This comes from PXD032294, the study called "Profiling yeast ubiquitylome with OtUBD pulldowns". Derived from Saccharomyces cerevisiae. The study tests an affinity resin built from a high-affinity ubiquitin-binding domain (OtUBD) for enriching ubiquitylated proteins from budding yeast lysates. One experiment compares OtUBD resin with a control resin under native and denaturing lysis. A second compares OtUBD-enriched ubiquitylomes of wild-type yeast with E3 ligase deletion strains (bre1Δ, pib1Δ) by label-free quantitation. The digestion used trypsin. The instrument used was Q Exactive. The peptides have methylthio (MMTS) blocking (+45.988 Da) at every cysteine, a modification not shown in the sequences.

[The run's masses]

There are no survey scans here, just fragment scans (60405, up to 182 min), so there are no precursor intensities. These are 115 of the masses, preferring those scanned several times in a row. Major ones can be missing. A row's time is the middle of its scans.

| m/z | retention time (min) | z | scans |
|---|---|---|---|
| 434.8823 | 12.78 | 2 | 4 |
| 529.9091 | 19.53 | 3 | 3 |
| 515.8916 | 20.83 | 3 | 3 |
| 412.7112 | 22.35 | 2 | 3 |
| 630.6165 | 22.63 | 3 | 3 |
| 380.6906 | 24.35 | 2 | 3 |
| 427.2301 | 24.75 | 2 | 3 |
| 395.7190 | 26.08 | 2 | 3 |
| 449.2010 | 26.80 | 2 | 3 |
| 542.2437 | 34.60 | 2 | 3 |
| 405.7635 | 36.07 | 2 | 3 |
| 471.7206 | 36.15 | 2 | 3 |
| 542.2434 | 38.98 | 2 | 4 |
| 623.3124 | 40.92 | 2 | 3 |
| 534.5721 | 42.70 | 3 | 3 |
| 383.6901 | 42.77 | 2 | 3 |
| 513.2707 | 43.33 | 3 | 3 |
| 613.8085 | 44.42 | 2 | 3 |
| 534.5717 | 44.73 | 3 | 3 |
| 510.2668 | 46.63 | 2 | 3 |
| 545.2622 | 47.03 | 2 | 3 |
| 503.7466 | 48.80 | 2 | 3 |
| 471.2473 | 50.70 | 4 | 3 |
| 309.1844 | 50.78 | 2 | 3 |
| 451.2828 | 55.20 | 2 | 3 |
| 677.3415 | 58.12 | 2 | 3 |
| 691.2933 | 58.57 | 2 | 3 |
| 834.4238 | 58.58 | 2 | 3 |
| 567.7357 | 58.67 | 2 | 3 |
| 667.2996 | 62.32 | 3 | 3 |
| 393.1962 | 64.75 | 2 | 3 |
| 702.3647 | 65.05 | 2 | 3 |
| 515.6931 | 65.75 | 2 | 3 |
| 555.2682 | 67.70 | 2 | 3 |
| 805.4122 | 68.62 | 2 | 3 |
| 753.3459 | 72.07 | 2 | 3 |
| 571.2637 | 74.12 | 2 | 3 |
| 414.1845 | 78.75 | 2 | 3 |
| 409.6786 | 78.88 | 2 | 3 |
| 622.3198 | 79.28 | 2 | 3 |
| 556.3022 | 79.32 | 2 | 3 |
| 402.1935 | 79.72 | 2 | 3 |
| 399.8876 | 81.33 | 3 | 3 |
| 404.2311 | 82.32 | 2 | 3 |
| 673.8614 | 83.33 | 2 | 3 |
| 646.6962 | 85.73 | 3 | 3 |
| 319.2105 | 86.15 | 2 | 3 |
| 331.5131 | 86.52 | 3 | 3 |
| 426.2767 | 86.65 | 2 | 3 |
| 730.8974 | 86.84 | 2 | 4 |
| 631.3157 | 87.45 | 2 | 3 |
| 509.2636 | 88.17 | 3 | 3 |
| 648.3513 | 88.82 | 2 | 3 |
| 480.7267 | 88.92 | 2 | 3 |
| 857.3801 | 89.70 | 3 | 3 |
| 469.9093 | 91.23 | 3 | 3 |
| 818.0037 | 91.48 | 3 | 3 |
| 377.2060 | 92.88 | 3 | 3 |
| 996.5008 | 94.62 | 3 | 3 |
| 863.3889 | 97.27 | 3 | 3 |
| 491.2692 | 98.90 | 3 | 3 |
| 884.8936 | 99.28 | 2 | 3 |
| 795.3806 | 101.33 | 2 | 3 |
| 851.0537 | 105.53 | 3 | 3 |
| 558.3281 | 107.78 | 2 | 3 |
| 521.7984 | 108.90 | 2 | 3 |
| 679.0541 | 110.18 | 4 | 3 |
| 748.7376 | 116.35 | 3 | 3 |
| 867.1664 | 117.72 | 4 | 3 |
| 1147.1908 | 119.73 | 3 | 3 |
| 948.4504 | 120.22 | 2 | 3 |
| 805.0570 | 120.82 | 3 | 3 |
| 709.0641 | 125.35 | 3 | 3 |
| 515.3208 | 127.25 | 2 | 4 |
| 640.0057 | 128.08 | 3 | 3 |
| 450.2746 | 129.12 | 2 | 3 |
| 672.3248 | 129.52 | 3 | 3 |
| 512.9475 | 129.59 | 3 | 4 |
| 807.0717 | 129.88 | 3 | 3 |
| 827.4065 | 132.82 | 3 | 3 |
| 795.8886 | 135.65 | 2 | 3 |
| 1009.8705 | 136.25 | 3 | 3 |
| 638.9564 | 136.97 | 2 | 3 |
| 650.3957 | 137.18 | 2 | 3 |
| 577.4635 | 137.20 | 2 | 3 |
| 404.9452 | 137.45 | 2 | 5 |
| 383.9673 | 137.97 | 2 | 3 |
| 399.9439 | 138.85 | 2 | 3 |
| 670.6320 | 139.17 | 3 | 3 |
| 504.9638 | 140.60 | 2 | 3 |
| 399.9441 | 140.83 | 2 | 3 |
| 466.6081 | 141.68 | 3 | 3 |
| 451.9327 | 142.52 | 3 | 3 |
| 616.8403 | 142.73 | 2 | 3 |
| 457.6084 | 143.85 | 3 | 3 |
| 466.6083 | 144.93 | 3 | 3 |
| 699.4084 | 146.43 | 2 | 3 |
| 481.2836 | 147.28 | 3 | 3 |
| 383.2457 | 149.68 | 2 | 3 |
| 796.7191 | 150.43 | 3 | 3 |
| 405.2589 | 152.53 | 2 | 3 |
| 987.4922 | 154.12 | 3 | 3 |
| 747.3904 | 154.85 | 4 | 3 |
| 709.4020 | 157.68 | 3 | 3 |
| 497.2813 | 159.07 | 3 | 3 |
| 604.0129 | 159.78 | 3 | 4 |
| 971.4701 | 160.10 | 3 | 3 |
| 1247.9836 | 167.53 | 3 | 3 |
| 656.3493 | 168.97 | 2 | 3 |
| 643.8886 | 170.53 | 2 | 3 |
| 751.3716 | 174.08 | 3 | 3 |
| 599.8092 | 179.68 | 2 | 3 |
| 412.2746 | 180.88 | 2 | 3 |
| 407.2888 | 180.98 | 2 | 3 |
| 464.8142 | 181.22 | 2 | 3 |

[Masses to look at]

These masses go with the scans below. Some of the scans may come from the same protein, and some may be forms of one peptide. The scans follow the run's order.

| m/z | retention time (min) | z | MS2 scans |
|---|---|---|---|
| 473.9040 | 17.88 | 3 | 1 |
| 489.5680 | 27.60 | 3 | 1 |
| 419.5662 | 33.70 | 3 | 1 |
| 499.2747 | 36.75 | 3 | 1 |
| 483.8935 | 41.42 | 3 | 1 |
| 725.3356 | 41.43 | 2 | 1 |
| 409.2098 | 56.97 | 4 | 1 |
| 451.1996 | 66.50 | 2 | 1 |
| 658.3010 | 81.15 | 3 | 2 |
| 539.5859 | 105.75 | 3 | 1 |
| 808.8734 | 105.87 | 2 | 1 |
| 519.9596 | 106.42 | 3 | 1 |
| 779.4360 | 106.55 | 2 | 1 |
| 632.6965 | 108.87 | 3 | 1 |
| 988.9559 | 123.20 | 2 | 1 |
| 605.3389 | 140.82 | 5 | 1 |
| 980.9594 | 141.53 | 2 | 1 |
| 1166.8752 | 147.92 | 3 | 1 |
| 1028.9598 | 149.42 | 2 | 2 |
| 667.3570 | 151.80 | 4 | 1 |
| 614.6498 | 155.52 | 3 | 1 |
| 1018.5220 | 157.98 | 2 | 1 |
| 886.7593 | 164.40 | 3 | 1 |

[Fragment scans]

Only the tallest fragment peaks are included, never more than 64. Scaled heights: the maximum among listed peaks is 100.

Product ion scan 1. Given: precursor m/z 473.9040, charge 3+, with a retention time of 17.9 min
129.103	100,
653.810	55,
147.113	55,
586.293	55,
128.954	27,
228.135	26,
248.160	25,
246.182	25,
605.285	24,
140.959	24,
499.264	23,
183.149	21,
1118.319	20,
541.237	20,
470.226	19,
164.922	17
ID: LPKEDNHSHNTK (0.99)
Source protein: Clustered mitochondria protein 1 (CLU1, Q03690)
Fragment ions: y1-H2O (129.103); y1 (147.113); a2 (183.149); y2 (248.160); PKED internal (470.226); y4 (499.264); y9++ (541.237); y5 (586.293); y10++ (605.285); y11++ (653.810)

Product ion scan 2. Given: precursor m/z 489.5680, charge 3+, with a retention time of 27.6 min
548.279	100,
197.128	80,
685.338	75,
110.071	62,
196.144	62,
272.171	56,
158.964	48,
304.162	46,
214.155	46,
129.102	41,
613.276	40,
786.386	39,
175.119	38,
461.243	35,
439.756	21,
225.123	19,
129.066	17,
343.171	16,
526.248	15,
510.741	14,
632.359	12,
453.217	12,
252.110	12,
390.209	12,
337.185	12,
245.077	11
ID: QLGMNHTHSAQSR (0.99)
Source protein: Clustered mitochondria protein 1 (CLU1, Q03690)
Fragment ions: immonium H (110.071); y1 (175.119); a2 (214.155); b2-NH3 (225.123); NH internal (252.110); y6++ (343.171); y3 (390.209); y8-H2O++ (453.217); y4 (461.243); b5-H2O (526.248); y5 (548.279); y11++ (613.276); y6 (685.338); y7 (786.386)

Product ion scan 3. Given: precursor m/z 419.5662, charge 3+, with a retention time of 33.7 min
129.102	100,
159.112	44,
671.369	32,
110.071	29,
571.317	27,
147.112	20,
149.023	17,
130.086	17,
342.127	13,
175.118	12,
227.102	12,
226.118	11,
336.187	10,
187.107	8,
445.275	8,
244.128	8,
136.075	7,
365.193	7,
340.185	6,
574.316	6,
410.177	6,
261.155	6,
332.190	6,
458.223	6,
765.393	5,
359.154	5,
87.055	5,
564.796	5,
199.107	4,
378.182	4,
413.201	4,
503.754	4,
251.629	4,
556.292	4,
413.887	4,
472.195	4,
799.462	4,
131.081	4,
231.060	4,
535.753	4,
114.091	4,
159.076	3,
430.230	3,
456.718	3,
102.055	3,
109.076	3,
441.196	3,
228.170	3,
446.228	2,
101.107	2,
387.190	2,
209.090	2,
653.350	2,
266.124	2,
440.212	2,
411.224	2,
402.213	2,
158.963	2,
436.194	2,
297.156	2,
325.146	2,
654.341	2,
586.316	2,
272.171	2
ID: KDDVKPELANK (0.99)
Source protein: Clustered mitochondria protein 1 (CLU1, Q03690)
Fragment ions: immonium N (87.055); a1 (101.107); immonium E (102.055); y1-H2O (129.102); y1-NH3 (130.086); y2++ (131.081); y1 (147.112); b2-H2O (226.118); b2-NH3 (227.102); b2 (244.128); y2 (261.155); y3 (332.190); y6++ (336.187); PEL internal (340.185); b3-NH3 (342.127); b3 (359.154); PELA internal (411.224); precursor-NH3+++ (413.887); a4 (430.230); b4-H2O (440.212); b4-NH3 (441.196); y4 (445.275); b4 (458.223); y10++ (564.796); y5 (574.316); b5 (586.316); y6-NH3 (654.341); y6 (671.369); y7 (799.462)

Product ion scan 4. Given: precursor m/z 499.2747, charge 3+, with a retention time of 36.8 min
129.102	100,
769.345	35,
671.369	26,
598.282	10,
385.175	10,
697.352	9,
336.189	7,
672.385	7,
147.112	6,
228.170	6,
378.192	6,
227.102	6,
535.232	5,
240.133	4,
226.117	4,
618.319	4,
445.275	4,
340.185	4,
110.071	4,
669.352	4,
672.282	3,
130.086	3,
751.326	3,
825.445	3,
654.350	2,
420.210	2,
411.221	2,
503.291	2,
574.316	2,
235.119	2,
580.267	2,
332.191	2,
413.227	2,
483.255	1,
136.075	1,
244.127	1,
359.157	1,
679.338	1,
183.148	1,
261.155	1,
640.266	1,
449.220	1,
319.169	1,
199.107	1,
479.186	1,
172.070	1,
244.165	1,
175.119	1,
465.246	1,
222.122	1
Relative to scan 3, the neutral mass is about 239.13 Da heavier. The peaks in common include that scan's y1, y2, y3, y4, y5, y6 and y6++. Moved by the same mass: scan 3's b2 to 483.255 (b4 here), b3 to 598.282 (b5 here), b4 to 697.352 (b6 here), b5 to 825.445 (b7 here).
ID: [Gln->pyro-Glu]-QKKDDVKPELANK (0.99)
Source protein: Clustered mitochondria protein 1 (CLU1, Q03690)
Fragment ions: y1-H2O (129.102); y1-NH3 (130.086); y1 (147.112); b2-H2O (222.122); b2 (240.133); y2-NH3 (244.127); y2 (261.155); y3 (332.191); y6++ (336.189); PEL internal (340.185); KDD internal (359.157); PELA internal (411.221); b7++ (413.227); y4 (445.275); b4-H2O (465.246); b4 (483.255); y5 (574.316); b5-H2O (580.267); b5 (598.282); y6-NH3 (654.350); a6 (669.352); y6 (671.369); b6-H2O (679.338); b6 (697.352); b7 (825.445)

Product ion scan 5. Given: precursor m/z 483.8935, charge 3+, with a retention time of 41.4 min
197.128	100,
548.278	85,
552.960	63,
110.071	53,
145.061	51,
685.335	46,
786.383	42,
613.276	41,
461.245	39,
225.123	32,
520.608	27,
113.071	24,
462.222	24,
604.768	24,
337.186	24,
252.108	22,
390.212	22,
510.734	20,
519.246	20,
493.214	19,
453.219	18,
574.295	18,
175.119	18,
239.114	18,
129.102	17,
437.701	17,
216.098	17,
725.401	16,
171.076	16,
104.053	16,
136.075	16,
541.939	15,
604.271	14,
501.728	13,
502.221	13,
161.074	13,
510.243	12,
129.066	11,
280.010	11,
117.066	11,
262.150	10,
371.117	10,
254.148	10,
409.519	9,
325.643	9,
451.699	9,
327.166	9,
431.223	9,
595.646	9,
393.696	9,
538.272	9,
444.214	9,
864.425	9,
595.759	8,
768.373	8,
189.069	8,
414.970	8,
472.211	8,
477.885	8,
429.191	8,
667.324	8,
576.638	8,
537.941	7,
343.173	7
Relative to scan 2, the neutral mass is about 17.02 Da lighter. Recurring here: scan 2's y1, y3, y4, y5, y6, y6++, y7 and y11++.
ID: [Gln->pyro-Glu]-QLGMNHTHSAQSR (0.99)
Source protein: Clustered mitochondria protein 1 (CLU1, Q03690)
Fragment ions: immonium M (104.053); immonium H (110.071); GM-CO internal (161.074); y1 (175.119); GM internal (189.069); a2 (197.128); QS internal (216.098); b2 (225.123); HT internal (239.114); NH internal (252.108); a3 (254.148); y2 (262.150); y6++ (343.173); y3 (390.212); y7++ (393.696); b8++ (451.699); y8-H2O++ (453.219); y4 (461.245); y8++ (462.222); precursor-H2O+++ (477.885); y9-H2O++ (510.243); y9-NH3++ (510.734); y9++ (519.246); y5 (548.278); y11-H2O++ (604.271); y11-NH3++ (604.768); y11++ (613.276); y6-H2O (667.324); y6 (685.335); y7-H2O (768.373); y7 (786.383)

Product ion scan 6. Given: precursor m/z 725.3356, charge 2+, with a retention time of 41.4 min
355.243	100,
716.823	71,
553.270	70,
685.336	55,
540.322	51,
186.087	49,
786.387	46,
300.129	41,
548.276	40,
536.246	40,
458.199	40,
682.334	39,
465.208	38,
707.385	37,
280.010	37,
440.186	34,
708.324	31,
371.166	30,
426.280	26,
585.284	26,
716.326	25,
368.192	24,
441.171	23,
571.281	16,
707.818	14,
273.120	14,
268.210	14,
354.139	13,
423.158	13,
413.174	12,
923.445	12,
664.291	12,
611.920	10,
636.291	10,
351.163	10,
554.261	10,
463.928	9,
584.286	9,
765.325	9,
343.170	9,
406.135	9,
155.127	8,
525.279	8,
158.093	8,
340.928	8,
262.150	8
The same neutral mass as scan 5, at another charge and at about the same time. Recurring here: that scan's y2, y5, y6, y6++ and y7.
ID: [Gln->pyro-Glu]-QLGMNHTHSAQSR (0.90)
Source protein: Clustered mitochondria protein 1 (CLU1, Q03690)
Fragment ions: y1-NH3 (158.093); y2 (262.150); y6++ (343.170); y5 (548.276); a6 (636.291); b6 (664.291); y6 (685.336); precursor-H2O++ (716.326); precursor-NH3++ (716.823); b7 (765.325); y7 (786.387); y8 (923.445)

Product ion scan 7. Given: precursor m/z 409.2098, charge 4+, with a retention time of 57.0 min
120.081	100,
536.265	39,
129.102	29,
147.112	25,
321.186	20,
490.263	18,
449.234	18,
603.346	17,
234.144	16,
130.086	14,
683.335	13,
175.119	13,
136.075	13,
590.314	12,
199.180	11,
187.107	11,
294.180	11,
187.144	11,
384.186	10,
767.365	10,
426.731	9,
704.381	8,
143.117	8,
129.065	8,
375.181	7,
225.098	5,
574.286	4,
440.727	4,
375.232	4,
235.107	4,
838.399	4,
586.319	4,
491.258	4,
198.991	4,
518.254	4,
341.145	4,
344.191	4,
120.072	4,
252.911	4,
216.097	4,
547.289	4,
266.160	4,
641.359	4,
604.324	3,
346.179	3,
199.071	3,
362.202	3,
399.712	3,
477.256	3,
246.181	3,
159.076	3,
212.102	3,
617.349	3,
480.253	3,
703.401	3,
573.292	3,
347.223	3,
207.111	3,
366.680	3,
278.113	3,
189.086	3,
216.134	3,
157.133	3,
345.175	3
ID: HKVN[Deamidated]GTELAFSSQSK (0.95)
Source protein: Clustered mitochondria protein 1 (CLU1, Q03690)
Fragment ions: immonium F (120.081); y1-H2O (129.102); y1-NH3 (130.086); y1 (147.112); GT internal (159.076); FS-CO internal (207.111); SQ internal (216.097); y2-H2O (216.134); y2 (234.144); FS internal (235.107); b2 (266.160); y3-H2O (344.191); y3-NH3 (345.175); y3 (362.202); b7-H2O++ (375.181); b7++ (384.186); b8++ (440.727); y4 (449.234); b4 (480.253); y5-H2O (518.254); y5 (536.265); y6 (683.335); b7 (767.365)

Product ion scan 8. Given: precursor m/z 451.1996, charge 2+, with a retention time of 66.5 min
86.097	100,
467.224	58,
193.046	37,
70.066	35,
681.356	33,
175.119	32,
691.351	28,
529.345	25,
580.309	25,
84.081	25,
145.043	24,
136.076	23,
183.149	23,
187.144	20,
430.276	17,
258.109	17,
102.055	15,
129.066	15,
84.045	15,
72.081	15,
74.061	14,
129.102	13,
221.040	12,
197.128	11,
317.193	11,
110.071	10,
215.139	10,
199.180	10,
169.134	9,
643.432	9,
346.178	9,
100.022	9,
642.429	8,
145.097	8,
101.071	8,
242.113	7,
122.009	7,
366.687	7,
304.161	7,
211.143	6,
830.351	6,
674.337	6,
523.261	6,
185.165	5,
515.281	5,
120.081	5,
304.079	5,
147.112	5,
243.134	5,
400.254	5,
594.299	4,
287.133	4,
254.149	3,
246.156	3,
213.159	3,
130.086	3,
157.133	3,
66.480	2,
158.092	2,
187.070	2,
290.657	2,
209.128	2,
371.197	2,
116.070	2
ID: ACTIYER (0.99)
Source protein: Clustered mitochondria protein 1 (CLU1, Q03690)
Fragment ions: immonium T (74.061); immonium E-H2O (84.045); immonium L/I (86.097); immonium E (102.055); immonium Y (136.076); y1-NH3 (158.092); y1 (175.119); TI-CO internal (187.144); a2 (193.046); TI-H2O internal (197.128); TI internal (215.139); b2 (221.040); y2-NH3 (287.133); y4++ (290.657); b3-H2O (304.079); y2 (304.161); y3 (467.224); y4 (580.309); y5 (681.356); y6 (830.351)

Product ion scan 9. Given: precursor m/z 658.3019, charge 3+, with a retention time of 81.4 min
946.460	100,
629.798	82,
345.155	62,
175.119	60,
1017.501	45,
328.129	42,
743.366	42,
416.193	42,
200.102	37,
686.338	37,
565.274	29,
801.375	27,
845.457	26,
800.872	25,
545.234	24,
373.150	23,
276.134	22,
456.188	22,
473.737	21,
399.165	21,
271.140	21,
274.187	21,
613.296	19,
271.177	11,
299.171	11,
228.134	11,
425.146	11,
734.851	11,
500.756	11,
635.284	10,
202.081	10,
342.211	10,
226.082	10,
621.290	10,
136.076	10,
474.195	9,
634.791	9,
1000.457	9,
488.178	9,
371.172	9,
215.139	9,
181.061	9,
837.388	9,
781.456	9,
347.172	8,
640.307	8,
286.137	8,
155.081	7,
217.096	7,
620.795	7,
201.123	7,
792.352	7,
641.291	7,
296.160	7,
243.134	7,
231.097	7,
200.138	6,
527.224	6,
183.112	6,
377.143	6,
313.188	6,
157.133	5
ID: [Gln->pyro-Glu]-QNFDNIEETGNRYPHR (0.99)
Source protein: Clustered mitochondria protein 1 (CLU1, Q03690)
Fragment ions: immonium Y (136.076); y1 (175.119); b2 (226.082); a3 (345.155); b3 (373.150); NFD internal (377.143); b4 (488.178); y8++ (500.756); y9++ (565.274); y10-H2O++ (620.795); y10-NH3++ (621.290); y10++ (629.798); y11++ (686.338); y12-NH3++ (734.851); y12++ (743.366); y13-NH3++ (792.352); y13++ (800.872); y13++ M+1 (801.375)

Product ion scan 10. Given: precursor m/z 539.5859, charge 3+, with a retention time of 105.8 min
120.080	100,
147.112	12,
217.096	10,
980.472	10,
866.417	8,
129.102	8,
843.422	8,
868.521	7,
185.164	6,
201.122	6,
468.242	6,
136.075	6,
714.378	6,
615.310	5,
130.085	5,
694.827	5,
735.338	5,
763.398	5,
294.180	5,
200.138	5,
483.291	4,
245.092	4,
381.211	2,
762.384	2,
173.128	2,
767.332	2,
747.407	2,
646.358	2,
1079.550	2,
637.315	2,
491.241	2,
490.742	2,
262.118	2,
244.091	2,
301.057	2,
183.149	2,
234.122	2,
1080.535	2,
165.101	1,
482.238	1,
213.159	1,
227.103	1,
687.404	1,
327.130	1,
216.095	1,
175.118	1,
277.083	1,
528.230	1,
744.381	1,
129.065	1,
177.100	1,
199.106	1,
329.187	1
ID: FNEM[Oxidation]VHEVFSSFK (0.99)
Source protein: Clustered mitochondria protein 1 (CLU1, Q03690)
Fragment ions: immonium F (120.080); y1-H2O (129.102); y1-NH3 (130.085); y1 (147.112); NE-CO internal (216.095); a2 (234.122); NE internal (244.091); b2-NH3 (245.092); b2 (262.118); EM[Oxidation] internal (277.083); y2 (294.180); y3 (381.211); y4 (468.242); y8++ (490.742); y8++ M+1 (491.241); y5 (615.310); y6 (714.378); y12++ (735.338); y7 (843.422); y8 (980.472); y9 (1079.550)

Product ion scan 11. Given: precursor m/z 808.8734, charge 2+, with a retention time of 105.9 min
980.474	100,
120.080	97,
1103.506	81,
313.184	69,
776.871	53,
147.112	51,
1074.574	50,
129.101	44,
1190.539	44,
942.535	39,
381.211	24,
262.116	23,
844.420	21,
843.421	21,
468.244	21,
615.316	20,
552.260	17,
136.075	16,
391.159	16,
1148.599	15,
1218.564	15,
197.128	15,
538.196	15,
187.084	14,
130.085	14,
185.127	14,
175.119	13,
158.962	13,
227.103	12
Same neutral mass as scan 10, in a different charge state and at about the same time. The peaks in common include scan 10's b2, y1, y3, y4, y5, y7 and y8.
ID: FNEM[Oxidation]VHEVFSSFK (0.99)
Source protein: Clustered mitochondria protein 1 (CLU1, Q03690)
Fragment ions: immonium F (120.080); y1-H2O (129.101); y1-NH3 (130.085); y1 (147.112); b2 (262.116); y3 (381.211); b3 (391.159); y4 (468.244); b4 (538.196); y5 (615.316); precursor-CH4SO++ (776.871); y7 (843.421); y7 M+1 (844.420); y8 (980.474)

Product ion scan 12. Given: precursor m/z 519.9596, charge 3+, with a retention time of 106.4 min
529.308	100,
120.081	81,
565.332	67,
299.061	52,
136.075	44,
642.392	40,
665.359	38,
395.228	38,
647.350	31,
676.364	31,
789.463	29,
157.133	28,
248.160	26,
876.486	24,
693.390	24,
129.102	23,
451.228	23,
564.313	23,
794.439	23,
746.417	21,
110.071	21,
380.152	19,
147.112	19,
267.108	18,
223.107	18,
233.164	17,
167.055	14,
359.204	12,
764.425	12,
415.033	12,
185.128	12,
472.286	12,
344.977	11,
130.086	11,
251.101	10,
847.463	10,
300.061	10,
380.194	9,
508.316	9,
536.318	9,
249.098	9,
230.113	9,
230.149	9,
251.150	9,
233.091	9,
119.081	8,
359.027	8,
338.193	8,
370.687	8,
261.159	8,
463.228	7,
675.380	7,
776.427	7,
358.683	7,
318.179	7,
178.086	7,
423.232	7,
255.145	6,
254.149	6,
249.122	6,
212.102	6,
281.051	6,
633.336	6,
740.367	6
ID: ALEHITVTQGIFTK (0.99)
Source protein: Clustered mitochondria protein 1 (CLU1, Q03690)
Fragment ions: immonium H (110.071); immonium F (120.081); y1-H2O (129.102); y1-NH3 (130.086); y1 (147.112); a2 (157.133); b2 (185.128); TQ-H2O internal (212.102); TQ internal (230.113); y2-H2O (230.149); IF-CO internal (233.164); y2 (248.160); EH-H2O internal (249.098); FT internal (249.122); HI internal (251.150); IF internal (261.159); EH internal (267.108); GIF internal (318.179); y6-H2O++ (338.193); LEH internal (380.194); y3 (395.228); a4 (423.232); b4 (451.228); y4 (508.316); a5 (536.318); b5 (564.313); y5 (565.332); b6-H2O (647.350); b6 (665.359); y6-H2O (675.380); y6-NH3 (676.364); y6 (693.390); b7-H2O (746.417); b7 (764.425); y7-H2O (776.427); y7 (794.439); b8-H2O (847.463); y8-NH3 (876.486)
Likely also present: YSFIGISPR, 2+, precursor 520.28. Ions: b2 (251.101); y3 (359.204); y4 (472.286); y5 (529.308); y6 (642.392); y7 (789.463)

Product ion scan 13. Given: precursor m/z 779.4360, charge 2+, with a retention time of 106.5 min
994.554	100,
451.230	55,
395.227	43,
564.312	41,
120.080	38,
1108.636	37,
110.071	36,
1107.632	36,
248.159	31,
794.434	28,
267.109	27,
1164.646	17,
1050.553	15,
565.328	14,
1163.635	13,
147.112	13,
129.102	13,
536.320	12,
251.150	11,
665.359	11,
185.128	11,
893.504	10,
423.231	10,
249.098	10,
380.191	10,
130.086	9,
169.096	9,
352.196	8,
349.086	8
The same neutral mass as scan 12, in a different charge state and at about the same time. Recurring here: scan 12's b4, b5, b6, y1, y2, y3, y5 and y7.
ID: ALEHITVTQGIFTK (0.99)
Source protein: Clustered mitochondria protein 1 (CLU1, Q03690)
Fragment ions: immonium H (110.071); immonium F (120.080); y1-H2O (129.102); y1-NH3 (130.086); y1 (147.112); b2 (185.128); y2 (248.159); EH-H2O internal (249.098); HI internal (251.150); EH internal (267.109); HIT internal (352.196); LEH internal (380.191); y3 (395.227); a4 (423.231); b4 (451.230); a5 (536.320); b5 (564.312); y5 (565.328); b6 (665.359); y7 (794.434); y8 (893.504); y9 (994.554); b10 (1050.553); y10 (1107.632); y10 M+1 (1108.636); b11 (1163.635); b11 M+1 (1164.646)

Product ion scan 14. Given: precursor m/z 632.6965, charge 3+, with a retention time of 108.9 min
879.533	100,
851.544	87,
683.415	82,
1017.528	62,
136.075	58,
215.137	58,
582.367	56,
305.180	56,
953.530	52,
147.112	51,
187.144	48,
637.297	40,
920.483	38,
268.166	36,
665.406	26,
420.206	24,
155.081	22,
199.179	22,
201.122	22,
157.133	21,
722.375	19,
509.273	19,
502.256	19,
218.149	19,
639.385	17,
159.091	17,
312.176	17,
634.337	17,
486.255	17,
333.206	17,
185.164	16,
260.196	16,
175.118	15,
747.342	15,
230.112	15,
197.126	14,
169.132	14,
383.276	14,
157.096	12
ID: RILAQTPVPGLLATM[Oxidation]GNK (0.90)
Source protein: Clustered mitochondria protein 1 (CLU1, Q03690)
Fragment ions: y1 (147.112); PGL internal (268.166); b6-H2O++ (333.206); b3 (383.276); y5-CH4SO (502.256); y10++ (509.273); b5 (582.367); y6 (637.297); b6-H2O (665.406); b6 (683.415); a8 (851.544); b8 (879.533); y9 (920.483); y10-CH4SO (953.530); y10 (1017.528)

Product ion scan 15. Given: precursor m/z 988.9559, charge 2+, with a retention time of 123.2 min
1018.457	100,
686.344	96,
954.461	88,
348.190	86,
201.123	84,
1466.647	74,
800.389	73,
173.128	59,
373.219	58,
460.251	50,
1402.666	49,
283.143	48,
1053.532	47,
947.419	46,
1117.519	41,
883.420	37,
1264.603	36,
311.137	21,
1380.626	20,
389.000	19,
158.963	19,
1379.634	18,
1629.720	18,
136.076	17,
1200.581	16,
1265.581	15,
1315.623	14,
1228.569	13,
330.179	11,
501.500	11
ID: SIFYSDFVAM[Oxidation]NPESPTR (0.99)
Source protein: Clustered mitochondria protein 1 (CLU1, Q03690)
Fragment ions: immonium Y (136.076); a2 (173.128); b2 (201.123); FY-CO internal (283.143); FY internal (311.137); b3-H2O (330.179); b3 (348.190); y3 (373.219); y4 (460.251); y6 (686.344); y7 (800.389); y8-CH4SO (883.420); y8 (947.419); y9-CH4SO (954.461); y9 (1018.457); y10-CH4SO (1053.532); y10 (1117.519); y11 (1264.603); y12-CH4SO (1315.623); y12 (1379.634); y12 M+1 (1380.626); y13-CH4SO (1402.666); y13 (1466.647); y14 (1629.720)

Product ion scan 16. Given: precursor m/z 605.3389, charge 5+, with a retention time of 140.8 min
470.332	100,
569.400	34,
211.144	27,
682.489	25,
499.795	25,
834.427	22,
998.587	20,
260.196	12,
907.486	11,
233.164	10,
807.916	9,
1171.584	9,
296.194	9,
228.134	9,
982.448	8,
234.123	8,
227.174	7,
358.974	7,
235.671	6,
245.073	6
ID: LNDEEIKKPTDGKPVVVAYDELVPLIK (0.60)
Source protein: Clustered mitochondria protein 1 (CLU1, Q03690), if the peptide is right
Fragment ions: PL internal (211.144); LI internal (227.174); b2 (228.134); y4++ (235.671); y2 (260.196); PVV internal (296.194); y4 (470.332); y5 (569.400); y6 (682.489)

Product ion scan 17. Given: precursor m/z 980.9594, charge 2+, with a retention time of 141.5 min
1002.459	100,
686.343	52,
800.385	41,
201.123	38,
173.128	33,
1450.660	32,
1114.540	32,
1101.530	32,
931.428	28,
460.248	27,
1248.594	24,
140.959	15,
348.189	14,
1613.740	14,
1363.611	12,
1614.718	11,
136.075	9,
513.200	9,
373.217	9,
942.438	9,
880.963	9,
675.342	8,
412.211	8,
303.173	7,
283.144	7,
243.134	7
Compared with scan 15, this peptide measures about 15.99 Da lighter. Shared peaks include scan 15's b2, b3, y3, y4, y6 and y7. Moved by the same mass: that scan's y8 to 931.428, y9 to 1002.459, y10 to 1101.530, y11 to 1248.594, y12 to 1363.611.
ID: SIFYSDFVAMNPESPTR (0.99)
Source protein: Clustered mitochondria protein 1 (CLU1, Q03690)
Fragment ions: immonium Y (136.075); a2 (173.128); b2 (201.123); b3 (348.189); y3 (373.217); y4 (460.248); y6 (686.343); y7 (800.385); y8 (931.428); y9 (1002.459); y10 (1101.530); y11 (1248.594); y12 (1363.611); y13 (1450.660); y14 (1613.740)

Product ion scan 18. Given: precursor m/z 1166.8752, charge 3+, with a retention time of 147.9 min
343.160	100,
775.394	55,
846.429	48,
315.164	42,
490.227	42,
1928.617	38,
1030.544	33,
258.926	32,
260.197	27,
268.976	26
ID: DNIFYSYVSDVSGNYEGKGGDEAAIAASNQDLK with an M+1 precursor (0.60)
Source protein: Clustered mitochondria protein 1 (CLU1, Q03690), if the peptide is right
Fragment ions: y2 (260.197); a3 (315.164); b3 (343.160); b4 (490.227); y7 (775.394); y8 (846.429); y10 (1030.544)

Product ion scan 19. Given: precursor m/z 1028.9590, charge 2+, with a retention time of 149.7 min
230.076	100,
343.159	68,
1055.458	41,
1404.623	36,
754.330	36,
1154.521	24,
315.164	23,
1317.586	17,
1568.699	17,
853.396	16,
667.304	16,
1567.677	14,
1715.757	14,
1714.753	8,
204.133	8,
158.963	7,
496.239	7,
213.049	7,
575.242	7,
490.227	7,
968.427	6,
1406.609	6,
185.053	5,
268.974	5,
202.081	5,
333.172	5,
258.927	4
ID: DNIFYSYVSDVSGNYEGK (0.99)
Source protein: Clustered mitochondria protein 1 (CLU1, Q03690)
Fragment ions: a2 (202.081); y2 (204.133); b2-NH3 (213.049); b2 (230.076); a3 (315.164); y3 (333.172); b3 (343.159); b4 (490.227); y4 (496.239); y6 (667.304); y7 (754.330); y8 (853.396); y9 (968.427); y10 (1055.458); y11 (1154.521); y12 (1317.586); y13 (1404.623); y14 (1567.677); y15 (1714.753); y15 M+1 (1715.757)

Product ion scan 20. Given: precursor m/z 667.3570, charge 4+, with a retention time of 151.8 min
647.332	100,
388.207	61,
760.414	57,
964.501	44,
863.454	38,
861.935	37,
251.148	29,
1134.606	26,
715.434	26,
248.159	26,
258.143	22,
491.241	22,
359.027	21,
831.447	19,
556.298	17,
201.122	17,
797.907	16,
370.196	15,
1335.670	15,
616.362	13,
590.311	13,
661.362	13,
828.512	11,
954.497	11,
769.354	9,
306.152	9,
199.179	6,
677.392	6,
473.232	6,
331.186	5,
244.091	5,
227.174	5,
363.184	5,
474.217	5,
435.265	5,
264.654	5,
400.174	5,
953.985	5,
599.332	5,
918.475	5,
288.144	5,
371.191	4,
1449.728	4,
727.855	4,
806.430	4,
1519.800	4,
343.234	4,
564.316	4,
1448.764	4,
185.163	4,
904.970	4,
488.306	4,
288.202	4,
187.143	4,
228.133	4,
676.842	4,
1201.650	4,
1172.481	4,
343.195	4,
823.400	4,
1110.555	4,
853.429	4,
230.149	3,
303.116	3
ID: IHHPAPTSIFNHLEQLALGVQDTK (0.99)
Source protein: Clustered mitochondria protein 1 (CLU1, Q03690)
Fragment ions: SI internal (201.122); VQ internal (228.133); y2-H2O (230.149); QD internal (244.091); y2 (248.159); b2 (251.148); HPA internal (306.152); y3 (363.184); b3-H2O (370.196); LEQ internal (371.191); b3 (388.207); y4-H2O (473.232); y4-NH3 (474.217); y4 (491.241); b5 (556.298); y5 (590.311); y6 (647.332); b12++ (676.842); y7 (760.414); b14++ (797.907); y8 (831.447); b15-NH3++ (853.429); b15++ (861.935); y16-NH3++ (904.970); b16++ (918.475); b17++ (953.985)

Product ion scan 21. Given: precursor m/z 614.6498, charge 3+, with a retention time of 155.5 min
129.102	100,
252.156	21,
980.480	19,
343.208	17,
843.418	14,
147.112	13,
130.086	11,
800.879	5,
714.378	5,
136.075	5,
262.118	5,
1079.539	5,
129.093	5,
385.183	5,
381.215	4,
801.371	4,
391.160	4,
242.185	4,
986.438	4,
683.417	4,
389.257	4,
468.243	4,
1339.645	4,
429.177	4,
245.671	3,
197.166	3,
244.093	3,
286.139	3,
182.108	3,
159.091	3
Compared with scan 10, this peptide measures about 225.19 Da heavier. Shared peaks include scan 10's y1, y3, y4, y6, y7, y8 and y9.
ID: LKFNEMVHEVFSSFK (0.90)
Source protein: Clustered mitochondria protein 1 (CLU1, Q03690)
Fragment ions: y1-H2O (129.102); y1-NH3 (130.086); y1 (147.112); y3-H2O++ (182.108); b2 (242.185); NE internal (244.093); b4++ (252.156); FN internal (262.118); y3 (381.215); b3 (389.257); FNE internal (391.160); y4 (468.243); y6 (714.378); y13++ (800.879); y7 (843.418); y8 (980.480); y9 (1079.539); y11 (1339.645)

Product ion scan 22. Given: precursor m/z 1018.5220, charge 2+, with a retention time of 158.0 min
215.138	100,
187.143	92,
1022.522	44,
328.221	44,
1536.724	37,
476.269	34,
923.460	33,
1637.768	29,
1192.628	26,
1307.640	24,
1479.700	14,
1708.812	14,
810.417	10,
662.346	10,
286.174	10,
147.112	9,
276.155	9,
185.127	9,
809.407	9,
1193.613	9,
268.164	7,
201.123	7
ID: TILATGGDDGIVNFWSLEK (0.99)
Source protein: Cytosolic iron-sulfur protein assembly protein 1 (CIA1, Q05583)
Fragment ions: y1 (147.112); LA internal (185.127); a2 (187.143); SL internal (201.123); b2 (215.138); LAT-H2O internal (268.164); y2 (276.155); LAT internal (286.174); b3 (328.221); y4 (476.269); y5 (662.346); y6 (809.407); y7 (923.460); y8 (1022.522); y10 (1192.628); y13 (1479.700); y14 (1536.724); y15 (1637.768); y16 (1708.812)

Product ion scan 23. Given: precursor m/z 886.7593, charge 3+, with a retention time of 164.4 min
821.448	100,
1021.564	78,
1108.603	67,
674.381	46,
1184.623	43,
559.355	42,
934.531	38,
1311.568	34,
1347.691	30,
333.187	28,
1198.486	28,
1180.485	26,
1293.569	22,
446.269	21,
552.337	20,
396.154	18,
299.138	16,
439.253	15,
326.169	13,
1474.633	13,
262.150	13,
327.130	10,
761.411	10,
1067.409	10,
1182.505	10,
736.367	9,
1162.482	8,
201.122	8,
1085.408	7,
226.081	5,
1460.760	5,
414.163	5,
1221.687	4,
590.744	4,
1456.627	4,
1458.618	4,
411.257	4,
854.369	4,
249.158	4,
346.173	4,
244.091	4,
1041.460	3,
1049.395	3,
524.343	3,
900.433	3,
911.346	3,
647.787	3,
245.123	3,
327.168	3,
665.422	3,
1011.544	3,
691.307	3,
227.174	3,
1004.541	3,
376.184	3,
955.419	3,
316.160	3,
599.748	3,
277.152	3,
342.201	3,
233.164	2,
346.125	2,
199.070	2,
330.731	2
ID: ENTDENAHSSLIYYSLFDLIASR (0.99)
Source protein: Clustered mitochondria protein 1 (CLU1, Q03690)
Fragment ions: SL internal (201.122); b2-H2O (226.081); LI internal (227.174); b2 (244.091); y2-NH3 (245.123); IY-CO internal (249.158); y2 (262.150); IY internal (277.152); y3-NH3 (316.160); b3-H2O (327.130); y3 (333.187); DLI internal (342.201); TDE internal (346.125); LFD internal (376.184); YYS-H2O internal (396.154); YYS internal (414.163); y4 (446.269); y5 (559.355); b11-H2O++ (590.744); b11++ (599.748); y6 (674.381); y7 (821.448); b8 (911.346); y8 (934.531); y9-NH3 (1004.541); y9 (1021.564); b18-H2O++ (1041.460); b10-H2O (1067.409); b10 (1085.408); b11-H2O (1180.485); y10 (1184.623); b11 (1198.486); b12-H2O (1293.569); b12 (1311.568); y11 (1347.691); b13-H2O (1456.627); y12 (1460.760); b13 (1474.633)

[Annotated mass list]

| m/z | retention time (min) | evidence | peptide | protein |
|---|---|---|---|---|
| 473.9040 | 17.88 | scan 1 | LPKEDNHSHNTK | CLU1 |
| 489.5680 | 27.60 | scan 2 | QLGMNHTHSAQSR | CLU1 |
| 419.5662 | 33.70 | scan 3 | KDDVKPELANK | CLU1 |
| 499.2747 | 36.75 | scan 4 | [Gln->pyro-Glu]-QKKDDVKPELANK | CLU1 |
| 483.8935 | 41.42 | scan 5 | [Gln->pyro-Glu]-QLGMNHTHSAQSR | CLU1 |
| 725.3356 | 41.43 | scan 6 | [Gln->pyro-Glu]-QLGMNHTHSAQSR | CLU1 |
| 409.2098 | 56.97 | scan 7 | HKVN[Deamidated]GTELAFSSQSK | CLU1 |
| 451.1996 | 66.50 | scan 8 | ACTIYER | CLU1 |
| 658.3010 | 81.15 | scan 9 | [Gln->pyro-Glu]-QNFDNIEETGNRYPHR | CLU1 |
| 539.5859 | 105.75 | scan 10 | FNEM[Oxidation]VHEVFSSFK | CLU1 |
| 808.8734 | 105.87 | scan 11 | FNEM[Oxidation]VHEVFSSFK | CLU1 |
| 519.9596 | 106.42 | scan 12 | ALEHITVTQGIFTK | CLU1 |
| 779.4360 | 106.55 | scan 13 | ALEHITVTQGIFTK | CLU1 |
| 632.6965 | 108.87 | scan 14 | RILAQTPVPGLLATM[Oxidation]GNK | CLU1 |
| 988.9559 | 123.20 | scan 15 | SIFYSDFVAM[Oxidation]NPESPTR | CLU1 |
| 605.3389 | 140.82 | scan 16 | LNDEEIKKPTDGKPVVVAYDELVPLIK (uncertain) | CLU1, if the peptide is right |
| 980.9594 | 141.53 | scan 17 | SIFYSDFVAMNPESPTR | CLU1 |
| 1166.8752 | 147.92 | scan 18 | DNIFYSYVSDVSGNYEGKGGDEAAIAASNQDLK with an M+1 precursor (uncertain) | CLU1, if the peptide is right |
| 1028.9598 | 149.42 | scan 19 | DNIFYSYVSDVSGNYEGK | CLU1 |
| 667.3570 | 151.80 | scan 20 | IHHPAPTSIFNHLEQLALGVQDTK | CLU1 |
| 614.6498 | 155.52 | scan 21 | LKFNEMVHEVFSSFK | CLU1 |
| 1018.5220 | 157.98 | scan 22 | TILATGGDDGIVNFWSLEK | CIA1 |
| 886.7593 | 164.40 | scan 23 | ENTDENAHSSLIYYSLFDLIASR | CLU1 |

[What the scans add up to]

- Scans 1, 2, 3, 4, 5, 6, 7, 8, 9, 10, 11, 12, 13, 14, 15, 17, 19, 20, 21 and 23: 15 peptides of Clustered mitochondria protein 1 (CLU1, Q03690). These scans cover residues 19-30, 184-198, 276-298, 403-419, 426-443, 485-502, 557-571, 598-613, 1046-1052, 1100-1123, 1167-1193 and 1234-1246 of its 1277 residues. Scans 16 and 18 may belong here too.